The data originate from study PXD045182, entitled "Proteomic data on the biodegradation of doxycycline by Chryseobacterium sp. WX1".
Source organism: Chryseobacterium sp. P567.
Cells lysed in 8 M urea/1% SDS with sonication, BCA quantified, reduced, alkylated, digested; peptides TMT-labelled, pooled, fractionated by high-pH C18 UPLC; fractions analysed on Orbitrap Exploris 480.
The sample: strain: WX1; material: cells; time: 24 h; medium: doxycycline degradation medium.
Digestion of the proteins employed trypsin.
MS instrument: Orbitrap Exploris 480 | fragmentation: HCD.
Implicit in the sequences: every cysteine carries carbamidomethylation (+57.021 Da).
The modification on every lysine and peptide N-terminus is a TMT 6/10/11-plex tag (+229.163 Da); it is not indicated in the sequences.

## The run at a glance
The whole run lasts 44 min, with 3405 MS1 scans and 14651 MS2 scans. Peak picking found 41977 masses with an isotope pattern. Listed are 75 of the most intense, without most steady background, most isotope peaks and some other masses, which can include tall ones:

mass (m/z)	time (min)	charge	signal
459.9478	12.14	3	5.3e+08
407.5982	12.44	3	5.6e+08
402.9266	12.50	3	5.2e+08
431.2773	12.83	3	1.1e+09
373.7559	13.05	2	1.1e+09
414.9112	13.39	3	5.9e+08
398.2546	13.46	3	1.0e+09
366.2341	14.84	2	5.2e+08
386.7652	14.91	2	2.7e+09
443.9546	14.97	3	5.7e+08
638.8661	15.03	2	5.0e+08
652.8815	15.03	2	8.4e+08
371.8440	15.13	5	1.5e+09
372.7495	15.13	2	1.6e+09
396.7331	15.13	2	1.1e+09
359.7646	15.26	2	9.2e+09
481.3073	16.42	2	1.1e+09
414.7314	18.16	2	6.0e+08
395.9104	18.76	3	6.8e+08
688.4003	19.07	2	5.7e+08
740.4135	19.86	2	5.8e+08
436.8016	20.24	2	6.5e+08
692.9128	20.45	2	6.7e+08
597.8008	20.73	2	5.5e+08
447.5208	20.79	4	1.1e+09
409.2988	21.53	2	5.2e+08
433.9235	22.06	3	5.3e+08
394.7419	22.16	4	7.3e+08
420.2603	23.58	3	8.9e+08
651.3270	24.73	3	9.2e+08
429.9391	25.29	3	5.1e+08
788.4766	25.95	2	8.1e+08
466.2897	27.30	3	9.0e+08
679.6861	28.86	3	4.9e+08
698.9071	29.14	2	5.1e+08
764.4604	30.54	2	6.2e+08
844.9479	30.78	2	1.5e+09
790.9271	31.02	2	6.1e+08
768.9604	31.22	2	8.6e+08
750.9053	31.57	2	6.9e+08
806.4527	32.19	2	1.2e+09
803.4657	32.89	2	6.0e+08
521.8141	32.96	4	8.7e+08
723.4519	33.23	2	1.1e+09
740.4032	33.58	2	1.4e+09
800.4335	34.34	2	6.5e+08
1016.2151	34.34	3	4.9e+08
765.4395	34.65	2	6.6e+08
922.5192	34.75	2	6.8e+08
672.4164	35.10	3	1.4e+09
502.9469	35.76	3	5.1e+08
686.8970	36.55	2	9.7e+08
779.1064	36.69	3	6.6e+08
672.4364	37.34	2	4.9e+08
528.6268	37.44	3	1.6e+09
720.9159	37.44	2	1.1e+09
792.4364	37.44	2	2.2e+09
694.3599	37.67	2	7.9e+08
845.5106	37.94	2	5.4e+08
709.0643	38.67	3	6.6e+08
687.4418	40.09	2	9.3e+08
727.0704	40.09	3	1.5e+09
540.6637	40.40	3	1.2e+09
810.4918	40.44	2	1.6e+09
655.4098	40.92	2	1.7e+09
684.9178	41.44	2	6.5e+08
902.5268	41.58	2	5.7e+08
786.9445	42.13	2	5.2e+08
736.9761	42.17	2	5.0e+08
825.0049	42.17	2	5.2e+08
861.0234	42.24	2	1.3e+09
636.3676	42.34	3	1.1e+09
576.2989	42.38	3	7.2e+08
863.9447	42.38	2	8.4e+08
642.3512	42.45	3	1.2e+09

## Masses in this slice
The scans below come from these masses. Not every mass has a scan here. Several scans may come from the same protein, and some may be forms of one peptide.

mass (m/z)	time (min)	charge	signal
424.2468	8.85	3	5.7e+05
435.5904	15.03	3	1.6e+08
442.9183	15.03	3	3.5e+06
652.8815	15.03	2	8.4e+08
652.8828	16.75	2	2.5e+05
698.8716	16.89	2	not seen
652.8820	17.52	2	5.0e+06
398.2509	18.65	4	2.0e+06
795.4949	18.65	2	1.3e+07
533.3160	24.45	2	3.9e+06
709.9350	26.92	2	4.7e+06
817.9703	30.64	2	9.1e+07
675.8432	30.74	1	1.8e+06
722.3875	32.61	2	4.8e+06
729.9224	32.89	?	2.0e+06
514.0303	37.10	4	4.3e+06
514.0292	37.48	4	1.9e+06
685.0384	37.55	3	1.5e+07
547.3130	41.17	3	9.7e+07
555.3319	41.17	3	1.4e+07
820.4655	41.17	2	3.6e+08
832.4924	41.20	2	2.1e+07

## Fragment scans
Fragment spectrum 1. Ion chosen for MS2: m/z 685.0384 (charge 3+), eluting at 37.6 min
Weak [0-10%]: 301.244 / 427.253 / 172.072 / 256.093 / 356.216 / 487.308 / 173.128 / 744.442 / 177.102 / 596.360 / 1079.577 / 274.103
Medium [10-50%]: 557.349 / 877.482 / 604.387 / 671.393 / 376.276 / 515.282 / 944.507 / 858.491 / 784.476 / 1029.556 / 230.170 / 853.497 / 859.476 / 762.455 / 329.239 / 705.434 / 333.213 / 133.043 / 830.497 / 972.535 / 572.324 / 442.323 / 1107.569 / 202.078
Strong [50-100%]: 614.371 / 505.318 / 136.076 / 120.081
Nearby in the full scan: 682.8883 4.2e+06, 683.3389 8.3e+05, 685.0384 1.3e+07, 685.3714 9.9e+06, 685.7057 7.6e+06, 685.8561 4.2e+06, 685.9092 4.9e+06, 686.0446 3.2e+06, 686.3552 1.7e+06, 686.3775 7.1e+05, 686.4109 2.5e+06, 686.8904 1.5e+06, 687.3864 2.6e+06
Proposed peptide: VIDGPFNGFN[Deamidated]GTVEK, probability 99%
Fragment matches: 614.37 b4 | 505.32 y2 | 120.08 imm(F) | 557.35 b3 | 877.48 y6 | 604.39 y3 | 376.28 y1 | 858.49 b6 | 1029.56 b8 | 230.17 intact tag | 859.48 y6-H2O | 762.46 y5 | 329.24 b1 | 705.43 y4 | 830.50 a6 | 972.54 b7 | 442.32 b2 | 301.24 a1 | 172.07 internal NG | 256.09 internal N[Deamidated]GT-H2O | 487.31 y2-H2O | 744.44 y5-H2O | 596.36 b4-H2O | 274.10 internal N[Deamidated]GT

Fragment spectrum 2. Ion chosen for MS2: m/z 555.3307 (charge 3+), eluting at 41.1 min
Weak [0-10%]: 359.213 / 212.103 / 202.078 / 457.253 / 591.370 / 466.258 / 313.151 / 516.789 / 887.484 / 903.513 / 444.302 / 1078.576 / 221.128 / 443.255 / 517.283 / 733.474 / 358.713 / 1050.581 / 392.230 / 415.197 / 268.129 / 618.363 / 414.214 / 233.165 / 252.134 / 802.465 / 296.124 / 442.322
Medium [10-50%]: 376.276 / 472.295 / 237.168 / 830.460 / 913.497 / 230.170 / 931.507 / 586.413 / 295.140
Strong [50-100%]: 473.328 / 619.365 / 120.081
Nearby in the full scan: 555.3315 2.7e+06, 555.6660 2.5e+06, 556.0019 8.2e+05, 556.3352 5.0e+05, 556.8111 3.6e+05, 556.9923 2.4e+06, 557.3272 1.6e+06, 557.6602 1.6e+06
Proposed peptide: EIFPNTFLPK, probability 99%
Fragment matches: 473.33 y2 | 619.37 b3 | 120.08 imm(F) | 376.28 y1 | 472.30 b2 | 237.17 y2++ | 830.46 b5 | 913.50 b6-H2O | 230.17 intact tag | 931.51 b6 | 586.41 y3 | 295.14 internal PNT-H2O | 359.21 b1 | 212.10 internal PN | 591.37 a3 | 313.15 internal PNT | 903.51 a6 | 444.30 a2 | 1078.58 b7 | 733.47 y4 | 1050.58 a7 | 802.47 a5

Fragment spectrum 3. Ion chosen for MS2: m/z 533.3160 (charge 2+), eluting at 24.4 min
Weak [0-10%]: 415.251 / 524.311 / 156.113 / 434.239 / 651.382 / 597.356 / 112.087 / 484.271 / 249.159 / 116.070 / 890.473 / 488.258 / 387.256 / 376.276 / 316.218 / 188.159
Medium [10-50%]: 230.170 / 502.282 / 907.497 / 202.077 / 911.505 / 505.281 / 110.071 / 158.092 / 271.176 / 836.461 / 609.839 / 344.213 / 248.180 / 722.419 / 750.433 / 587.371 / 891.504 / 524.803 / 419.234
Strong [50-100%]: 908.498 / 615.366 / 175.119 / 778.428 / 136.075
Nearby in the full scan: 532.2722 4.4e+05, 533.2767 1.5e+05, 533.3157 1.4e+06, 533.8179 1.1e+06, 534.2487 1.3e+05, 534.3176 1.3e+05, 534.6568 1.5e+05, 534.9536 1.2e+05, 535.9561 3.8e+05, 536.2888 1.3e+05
Proposed peptide: NASLYLR, probability 99%
Fragment matches: 615.37 b4 | 175.12 y1 | 778.43 b5 | 136.08 imm(Y) | 230.17 intact tag | 502.28 b3 | 158.09 y1-NH3 | 271.18 y2-NH3 | 344.21 b1 | 722.42 y6 | 750.43 a5 | 587.37 a4 | 891.50 b6 | 524.80 parent-NH3++ | 415.25 b2 | 524.31 parent-H2O++ | 434.24 y3-NH3 | 651.38 y5 | 597.36 b4-H2O | 112.09 imm(R-NH3) | 484.27 b3-H2O | 387.26 a2 | 316.22 a1

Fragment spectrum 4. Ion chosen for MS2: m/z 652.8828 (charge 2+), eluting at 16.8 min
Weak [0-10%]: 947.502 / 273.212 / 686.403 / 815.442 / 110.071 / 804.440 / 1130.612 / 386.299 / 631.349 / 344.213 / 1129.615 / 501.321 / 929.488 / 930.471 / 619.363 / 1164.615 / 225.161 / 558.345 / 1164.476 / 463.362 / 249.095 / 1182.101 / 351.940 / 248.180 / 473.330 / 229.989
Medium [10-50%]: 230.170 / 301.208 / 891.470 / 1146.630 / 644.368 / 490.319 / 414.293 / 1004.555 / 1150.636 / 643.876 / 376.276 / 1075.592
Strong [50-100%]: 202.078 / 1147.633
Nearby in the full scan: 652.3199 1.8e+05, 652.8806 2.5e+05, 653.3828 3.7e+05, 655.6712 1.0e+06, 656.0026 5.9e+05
Proposed peptide: AISGQENK, probability 99%
Fragment matches: 230.17 intact tag | 301.21 b1 | 891.47 y6 | 644.37 parent-NH3++ | 490.32 y2 | 414.29 b2 | 1004.56 y7 | 643.88 parent-H2O++ | 376.28 y1 | 273.21 a1 | 686.40 b5 | 815.44 b6 | 804.44 y5 | 386.30 a2 | 501.32 b3 | 929.49 b7 | 619.36 y3 | 558.35 b4 | 473.33 a3

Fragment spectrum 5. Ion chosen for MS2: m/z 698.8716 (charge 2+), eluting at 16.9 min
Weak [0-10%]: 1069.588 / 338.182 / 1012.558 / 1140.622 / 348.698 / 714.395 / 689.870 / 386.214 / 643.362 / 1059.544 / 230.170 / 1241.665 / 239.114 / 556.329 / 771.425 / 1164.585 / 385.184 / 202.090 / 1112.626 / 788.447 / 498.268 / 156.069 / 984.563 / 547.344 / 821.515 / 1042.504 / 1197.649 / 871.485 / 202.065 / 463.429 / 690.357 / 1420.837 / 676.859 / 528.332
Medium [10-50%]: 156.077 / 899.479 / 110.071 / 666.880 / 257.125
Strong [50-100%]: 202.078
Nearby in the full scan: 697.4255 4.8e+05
Proposed peptide: GPTASAGQLGATH, probability 99%
Fragment matches: 156.08 y1 | 899.48 b8 | 110.07 imm(H) | 257.13 y2 | 1069.59 b10 | 1012.56 b9 | 1140.62 b11 | 714.40 b6 | 689.87 parent-H2O++ | 643.36 b5 | 230.17 intact tag | 1241.67 b12 | 239.11 y2-H2O | 556.33 b4 | 771.43 b7 | 385.18 y4 | 1112.63 a11 | 498.27 y5 | 984.56 a9 | 871.49 a8 | 690.36 parent-NH3++ | 528.33 a4

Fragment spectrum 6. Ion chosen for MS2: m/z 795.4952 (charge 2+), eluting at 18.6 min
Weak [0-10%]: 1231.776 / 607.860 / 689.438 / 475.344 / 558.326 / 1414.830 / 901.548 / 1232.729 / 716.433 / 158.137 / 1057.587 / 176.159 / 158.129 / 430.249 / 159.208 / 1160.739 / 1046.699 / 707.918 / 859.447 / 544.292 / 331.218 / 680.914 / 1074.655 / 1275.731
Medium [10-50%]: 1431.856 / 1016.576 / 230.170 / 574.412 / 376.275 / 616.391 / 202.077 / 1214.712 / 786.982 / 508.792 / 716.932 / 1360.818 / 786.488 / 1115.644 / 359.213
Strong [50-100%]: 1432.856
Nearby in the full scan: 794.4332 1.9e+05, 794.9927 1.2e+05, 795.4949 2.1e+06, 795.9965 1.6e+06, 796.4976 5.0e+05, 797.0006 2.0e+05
Proposed peptide: EANKDVVK, probability 99%
Fragment matches: 1016.58 b5 | 230.17 intact tag | 574.41 y3 | 376.28 y1 | 616.39 y7++ | 1214.71 b7 | 786.98 parent-NH3++ | 508.79 b5++ | 786.49 parent-H2O++ | 1115.64 b6 | 359.21 b1 | 1231.78 y7 | 607.86 b7++ | 689.44 y4 | 475.34 y2 | 558.33 b6++ | 901.55 b4 | 430.25 b2 | 1160.74 y6 | 1046.70 y5 | 544.29 b3 | 331.22 a1

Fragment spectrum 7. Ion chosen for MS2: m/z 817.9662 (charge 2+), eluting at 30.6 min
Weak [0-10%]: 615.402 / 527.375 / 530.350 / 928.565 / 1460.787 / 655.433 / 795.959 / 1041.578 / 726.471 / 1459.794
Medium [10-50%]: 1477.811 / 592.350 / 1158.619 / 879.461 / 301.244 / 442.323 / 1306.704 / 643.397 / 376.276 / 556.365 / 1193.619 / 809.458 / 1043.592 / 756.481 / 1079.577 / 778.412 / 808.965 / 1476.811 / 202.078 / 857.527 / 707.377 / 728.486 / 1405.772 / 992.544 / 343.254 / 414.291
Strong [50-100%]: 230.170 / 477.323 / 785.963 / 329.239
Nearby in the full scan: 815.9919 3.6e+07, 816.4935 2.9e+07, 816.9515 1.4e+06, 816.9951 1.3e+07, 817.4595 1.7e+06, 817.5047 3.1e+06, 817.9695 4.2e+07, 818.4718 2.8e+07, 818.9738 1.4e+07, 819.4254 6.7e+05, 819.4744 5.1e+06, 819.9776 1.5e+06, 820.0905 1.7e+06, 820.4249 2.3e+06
Proposed peptide: LAIQAAEDM[Oxidation]AK, probability 45% or LALQAAEDM[Oxidation]AK, probability 45%
Fragment matches (top candidate): 230.17 intact tag | 785.96 parent-CH4SO++ | 376.28 y1 | 808.97 parent-H2O++ | 343.25 b1 | 414.29 b2 | 527.38 b3 | 530.35 y3-CH4SO | 655.43 b4 | 1041.58 b8 | 726.47 b5

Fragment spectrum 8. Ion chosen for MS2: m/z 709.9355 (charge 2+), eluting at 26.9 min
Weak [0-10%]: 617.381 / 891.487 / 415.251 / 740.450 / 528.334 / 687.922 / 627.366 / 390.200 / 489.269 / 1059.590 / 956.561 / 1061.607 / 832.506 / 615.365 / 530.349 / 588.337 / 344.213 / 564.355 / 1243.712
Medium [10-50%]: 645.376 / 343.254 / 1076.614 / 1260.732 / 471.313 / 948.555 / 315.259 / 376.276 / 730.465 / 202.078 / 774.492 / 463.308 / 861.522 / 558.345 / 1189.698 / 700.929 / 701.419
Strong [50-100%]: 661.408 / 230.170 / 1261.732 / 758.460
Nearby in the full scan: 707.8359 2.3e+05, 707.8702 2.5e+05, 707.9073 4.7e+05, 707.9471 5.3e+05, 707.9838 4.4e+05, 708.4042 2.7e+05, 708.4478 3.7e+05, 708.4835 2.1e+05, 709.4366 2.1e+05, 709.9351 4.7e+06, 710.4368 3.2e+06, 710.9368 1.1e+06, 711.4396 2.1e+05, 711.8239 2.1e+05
Proposed peptide: LQSSLPTSK, probability 99%
Fragment matches: 661.41 y4 | 230.17 intact tag | 758.46 b5 | 645.38 b4 | 343.25 b1 | 1076.61 y8 | 471.31 b2 | 948.56 y7 | 315.26 a1 | 376.28 y1 | 730.47 a5 | 774.49 y5 | 463.31 y2 | 861.52 y6 | 558.35 b3 | 700.93 parent-H2O++ | 701.42 parent-NH3++ | 617.38 a4 | 740.45 b5-H2O | 627.37 b4-H2O | 1059.59 y8-NH3 | 956.56 b7 | 530.35 a3 | 564.36 y3

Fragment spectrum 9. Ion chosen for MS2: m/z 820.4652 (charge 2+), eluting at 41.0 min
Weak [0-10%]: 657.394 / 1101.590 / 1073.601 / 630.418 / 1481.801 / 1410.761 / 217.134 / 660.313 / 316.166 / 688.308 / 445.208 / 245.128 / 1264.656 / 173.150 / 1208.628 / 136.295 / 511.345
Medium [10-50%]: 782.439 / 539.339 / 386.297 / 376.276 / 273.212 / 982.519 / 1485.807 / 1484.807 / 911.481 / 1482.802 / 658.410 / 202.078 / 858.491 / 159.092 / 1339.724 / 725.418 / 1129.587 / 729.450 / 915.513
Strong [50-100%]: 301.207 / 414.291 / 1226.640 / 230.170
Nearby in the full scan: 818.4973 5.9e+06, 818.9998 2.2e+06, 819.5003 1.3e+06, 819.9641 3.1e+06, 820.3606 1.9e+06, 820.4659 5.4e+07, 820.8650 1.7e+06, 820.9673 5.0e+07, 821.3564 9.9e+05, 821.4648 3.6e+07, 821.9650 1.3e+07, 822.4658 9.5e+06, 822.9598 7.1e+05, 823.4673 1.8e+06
Proposed peptide: ALPFAEGWYK, probability 99%
Fragment matches: 301.21 b1 | 414.29 b2 | 1226.64 y8 | 230.17 intact tag | 782.44 y4 | 539.34 y2 | 386.30 a2 | 376.28 y1 | 273.21 a1 | 982.52 y6 | 911.48 y5 | 658.41 b4 | 858.49 b6 | 159.09 imm(W) | 1339.72 y9 | 725.42 y3 | 1129.59 y7 | 729.45 b5 | 915.51 b7 | 1101.59 b8 | 1073.60 a8 | 630.42 a4 | 217.13 internal PF-CO | 316.17 internal PFA | 688.31 internal PFAEGW | 445.21 internal PFAE | 245.13 internal PF | 1264.66 b9 | 1208.63 y8-H2O | 511.35 b3

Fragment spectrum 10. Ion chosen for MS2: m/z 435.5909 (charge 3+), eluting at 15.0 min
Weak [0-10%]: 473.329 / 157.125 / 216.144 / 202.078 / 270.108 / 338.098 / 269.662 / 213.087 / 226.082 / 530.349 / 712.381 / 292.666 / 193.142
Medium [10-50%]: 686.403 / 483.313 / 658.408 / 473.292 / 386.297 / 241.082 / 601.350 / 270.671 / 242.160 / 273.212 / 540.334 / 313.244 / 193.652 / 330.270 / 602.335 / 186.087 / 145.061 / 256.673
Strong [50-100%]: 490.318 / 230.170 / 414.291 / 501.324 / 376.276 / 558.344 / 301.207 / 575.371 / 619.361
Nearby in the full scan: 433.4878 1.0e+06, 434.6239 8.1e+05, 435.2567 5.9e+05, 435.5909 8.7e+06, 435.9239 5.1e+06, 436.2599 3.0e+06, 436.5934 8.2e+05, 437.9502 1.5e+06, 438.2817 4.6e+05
The same neutral mass as scan 4, in a different charge state, but 2 min earlier. The peaks in common include that scan's b1, b2, b3, b4, b5, y1, y2 and y3.
Proposed peptide: AISGQENK, probability 99%
Fragment matches: 490.32 y2 | 230.17 intact tag | 414.29 b2 | 501.32 b3 | 376.28 y1 | 558.34 b4 | 301.21 b1 | 619.36 y3 | 686.40 b5 | 483.31 b3-H2O | 658.41 a5 | 473.29 y2-NH3 | 386.30 a2 | 601.35 y3-H2O | 273.21 a1 | 540.33 b4-H2O | 602.34 y3-NH3 | 186.09 internal GQ | 145.06 internal SG | 473.33 a3 | 530.35 a4

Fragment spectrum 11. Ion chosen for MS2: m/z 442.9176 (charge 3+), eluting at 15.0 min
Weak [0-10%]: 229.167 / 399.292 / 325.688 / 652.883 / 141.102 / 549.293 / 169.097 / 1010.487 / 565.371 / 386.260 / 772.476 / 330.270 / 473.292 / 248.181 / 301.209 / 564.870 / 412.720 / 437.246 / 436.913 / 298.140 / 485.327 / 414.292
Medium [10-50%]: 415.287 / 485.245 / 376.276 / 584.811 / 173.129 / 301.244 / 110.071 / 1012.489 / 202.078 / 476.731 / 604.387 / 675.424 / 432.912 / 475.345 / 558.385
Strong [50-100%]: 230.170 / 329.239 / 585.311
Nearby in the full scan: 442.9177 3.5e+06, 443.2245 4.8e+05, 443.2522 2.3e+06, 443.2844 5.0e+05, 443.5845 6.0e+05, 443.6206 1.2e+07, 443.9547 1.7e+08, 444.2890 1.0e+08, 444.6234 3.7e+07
Proposed peptide: AISGQENK with a sodium ion in place of a proton (+21.982 Da) (unlocalised), probability 35% or something else, probability 65%
Fragment matches: 230.17 intact tag | 376.28 y1 | 473.29 y2-NH3 | 301.21 b1 | 437.25 parent-NH3+++ | 436.91 parent-H2O+++ | 414.29 b2

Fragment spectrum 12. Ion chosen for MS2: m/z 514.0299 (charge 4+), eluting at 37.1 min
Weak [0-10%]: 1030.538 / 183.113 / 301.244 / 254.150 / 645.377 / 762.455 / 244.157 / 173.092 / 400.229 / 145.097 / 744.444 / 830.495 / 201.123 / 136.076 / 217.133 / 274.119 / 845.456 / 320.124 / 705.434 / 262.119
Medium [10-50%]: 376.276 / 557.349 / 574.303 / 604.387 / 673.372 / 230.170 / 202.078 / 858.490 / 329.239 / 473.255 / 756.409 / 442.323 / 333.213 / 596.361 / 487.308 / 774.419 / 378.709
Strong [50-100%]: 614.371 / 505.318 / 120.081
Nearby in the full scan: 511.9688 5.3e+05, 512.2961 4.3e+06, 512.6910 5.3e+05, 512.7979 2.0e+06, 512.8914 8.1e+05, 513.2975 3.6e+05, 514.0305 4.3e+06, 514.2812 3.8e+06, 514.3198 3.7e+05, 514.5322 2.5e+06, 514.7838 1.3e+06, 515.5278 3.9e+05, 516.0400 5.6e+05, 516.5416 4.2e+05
Same neutral mass as scan 1, in a different charge state. A modification may sit on another residue here, which would move the fragments between the two sites. Recurring here: that scan's b3, b4, b6, y1, y2, y3, y4 and y5.
Proposed peptide: VIDGPFN[Deamidated]GFNGTVEK, probability 80% or VIDGPFNGFN[Deamidated]GTVEK, probability 10%
Fragment matches (top candidate): 614.37 b4 | 505.32 y2 | 120.08 imm(F) | 376.28 y1 | 557.35 b3 | 604.39 y3 | 230.17 intact tag | 858.49 b6 | 329.24 b1 | 442.32 b2 | 596.36 b4-H2O | 487.31 y2-H2O | 1030.54 b8 | 183.11 internal TV-H2O | 301.24 a1 | 762.46 y5 | 244.16 y2-H2O++ | 744.44 y5-H2O | 830.50 a6 | 201.12 internal TV | 320.12 internal FN[Deamidated]G | 705.43 y4 | 262.12 internal FN

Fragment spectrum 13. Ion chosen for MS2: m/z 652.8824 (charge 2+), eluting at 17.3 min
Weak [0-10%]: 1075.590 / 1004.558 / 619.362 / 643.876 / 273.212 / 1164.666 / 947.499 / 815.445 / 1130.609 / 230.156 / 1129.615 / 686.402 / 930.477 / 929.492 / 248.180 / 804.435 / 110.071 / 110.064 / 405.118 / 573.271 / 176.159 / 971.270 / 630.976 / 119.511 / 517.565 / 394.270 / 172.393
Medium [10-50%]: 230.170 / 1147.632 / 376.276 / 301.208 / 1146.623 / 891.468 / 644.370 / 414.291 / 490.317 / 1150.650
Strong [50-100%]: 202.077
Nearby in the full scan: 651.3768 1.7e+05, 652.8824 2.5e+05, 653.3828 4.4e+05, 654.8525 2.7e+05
The same neutral mass as scan 10, in a different charge state, but 2 min later. Shared peaks include scan 10's b1, b2, b5, y1, y2 and y3.
Proposed peptide: AISGQENK, probability 99%
Fragment matches: 230.17 intact tag | 376.28 y1 | 301.21 b1 | 891.47 y6 | 644.37 parent-NH3++ | 414.29 b2 | 490.32 y2 | 1004.56 y7 | 619.36 y3 | 643.88 parent-H2O++ | 273.21 a1 | 815.45 b6 | 686.40 b5 | 929.49 b7 | 804.44 y5

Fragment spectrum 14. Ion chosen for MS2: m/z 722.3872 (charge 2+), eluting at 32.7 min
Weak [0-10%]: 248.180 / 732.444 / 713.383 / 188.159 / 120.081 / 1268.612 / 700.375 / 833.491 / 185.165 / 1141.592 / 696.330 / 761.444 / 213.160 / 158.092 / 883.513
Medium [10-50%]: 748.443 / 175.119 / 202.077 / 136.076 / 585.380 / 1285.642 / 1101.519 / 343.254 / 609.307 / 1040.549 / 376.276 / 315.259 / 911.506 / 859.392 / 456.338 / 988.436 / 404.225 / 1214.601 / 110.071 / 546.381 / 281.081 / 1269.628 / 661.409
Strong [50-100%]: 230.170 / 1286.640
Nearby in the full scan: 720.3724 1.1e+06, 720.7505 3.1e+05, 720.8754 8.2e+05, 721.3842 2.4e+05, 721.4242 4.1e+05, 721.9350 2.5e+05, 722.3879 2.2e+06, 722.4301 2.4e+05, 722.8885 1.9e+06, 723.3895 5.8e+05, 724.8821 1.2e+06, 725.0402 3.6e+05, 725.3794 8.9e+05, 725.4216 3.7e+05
Proposed peptide: LLEYYETQR, probability 99%
Fragment matches: 230.17 intact tag | 748.44 b4 | 175.12 y1 | 136.08 imm(Y) | 585.38 b3 | 1101.52 y8 | 343.25 b1 | 1040.55 b6 | 315.26 a1 | 911.51 b5 | 859.39 y6 | 456.34 b2 | 988.44 y7 | 404.23 y3 | 713.38 parent-H2O++ | 1141.59 b7 | 696.33 y5 | 158.09 y1-NH3 | 883.51 a5

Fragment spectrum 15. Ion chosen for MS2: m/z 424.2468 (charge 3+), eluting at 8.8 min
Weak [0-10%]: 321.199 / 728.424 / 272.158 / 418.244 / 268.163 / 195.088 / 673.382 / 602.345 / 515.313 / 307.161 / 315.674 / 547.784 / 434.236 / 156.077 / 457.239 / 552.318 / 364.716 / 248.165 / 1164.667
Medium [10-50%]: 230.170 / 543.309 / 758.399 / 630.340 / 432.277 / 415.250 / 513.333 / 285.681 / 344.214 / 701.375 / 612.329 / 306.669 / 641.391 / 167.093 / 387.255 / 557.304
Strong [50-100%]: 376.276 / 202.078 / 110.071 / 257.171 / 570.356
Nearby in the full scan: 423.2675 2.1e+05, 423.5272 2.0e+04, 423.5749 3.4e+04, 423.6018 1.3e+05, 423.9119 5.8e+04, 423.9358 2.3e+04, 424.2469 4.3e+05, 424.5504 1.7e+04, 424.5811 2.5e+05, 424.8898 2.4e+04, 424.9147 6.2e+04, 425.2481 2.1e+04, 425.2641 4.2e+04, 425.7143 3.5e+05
Proposed peptide: NAQSAGHK, probability 99%
Fragment matches: 376.28 y1 | 110.07 imm(H) | 257.17 y2++ | 570.36 y3 | 230.17 intact tag | 543.31 b3 | 758.40 b6 | 630.34 b4 | 415.25 b2 | 513.33 y2 | 285.68 y3++ | 344.21 b1 | 701.38 b5 | 612.33 b4-H2O | 641.39 y4 | 167.09 internal GH-CO | 387.26 a2 | 321.20 y4++ | 728.42 y5 | 418.24 parent-H2O+++ | 195.09 internal GH | 673.38 a5 | 602.35 a4 | 515.31 a3 | 364.72 y5++

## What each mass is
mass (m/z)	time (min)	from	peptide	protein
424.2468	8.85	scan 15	NAQSAGHK	rpsH
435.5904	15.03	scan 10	AISGQENK	nusG
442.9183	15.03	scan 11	AISGQENK, carrying a sodium ion in place of a proton (+21.982 Da) at an undetermined site (only a guess)	nusG, if the peptide is right
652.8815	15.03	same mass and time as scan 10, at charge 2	AISGQENK	nusG
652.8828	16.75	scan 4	AISGQENK	nusG
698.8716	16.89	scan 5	GPTASAGQLGATH	Pyruvate dehydrogenase complex E1 component subunit beta (A0A411DJY8)
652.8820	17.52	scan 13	AISGQENK	nusG
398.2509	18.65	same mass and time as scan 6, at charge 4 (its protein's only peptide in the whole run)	EANKDVVK	rplV (rests on one peptide)
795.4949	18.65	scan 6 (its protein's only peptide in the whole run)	EANKDVVK	rplV (rests on one peptide)
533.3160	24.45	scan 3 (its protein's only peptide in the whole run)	NASLYLR	TonB-dependent receptor (A0A411DQA8) (rests on one peptide)
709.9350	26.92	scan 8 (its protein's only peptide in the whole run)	LQSSLPTSK	RING-type E3 ubiquitin transferase (A0AAD0YVW2) (rests on one peptide)
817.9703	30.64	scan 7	LAIQAAEDM[Oxidation]AK (I or L uncertain)	Pyruvate dehydrogenase complex E1 component subunit beta (A0A411DJY8)
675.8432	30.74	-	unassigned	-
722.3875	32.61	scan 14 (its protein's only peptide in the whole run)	LLEYYETQR	Tetratricopeptide repeat protein (A0A411DSV3) (rests on one peptide)
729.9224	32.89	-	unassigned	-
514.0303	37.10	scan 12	VIDGPFN[Deamidated]GFNGTVEK (uncertain)	nusG
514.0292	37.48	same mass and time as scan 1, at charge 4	VIDGPFNGFN[Deamidated]GTVEK	nusG
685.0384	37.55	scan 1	VIDGPFNGFN[Deamidated]GTVEK	nusG
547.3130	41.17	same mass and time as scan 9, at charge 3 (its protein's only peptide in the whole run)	ALPFAEGWYK	a variant or close relative of Uncharacterized protein (A0A411DIC2) (rests on one peptide)
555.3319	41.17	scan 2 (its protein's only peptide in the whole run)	EIFPNTFLPK	rnz (rests on one peptide)
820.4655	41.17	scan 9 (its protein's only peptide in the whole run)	ALPFAEGWYK	a variant or close relative of Uncharacterized protein (A0A411DIC2) (rests on one peptide)
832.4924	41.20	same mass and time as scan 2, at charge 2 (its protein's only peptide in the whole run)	EIFPNTFLPK	rnz (rests on one peptide)

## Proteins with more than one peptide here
- Scans 1, 4, 10, 12 and 13: 2 peptides of Transcription termination/antitermination protein NusG (nusG, A0A0N0ZW52, Chryseobacterium indologenes). These scans cover residues 11-18 and 135-149 of its 180 residues. Scan 11 may belong here too.
- Scans 5 and 7: 2 peptides of Pyruvate dehydrogenase complex E1 component subunit beta (EU348_05510, A0A411DJY8, Chryseobacterium indologenes). These scans cover residues 117-129 and 215-225 of its 326 residues.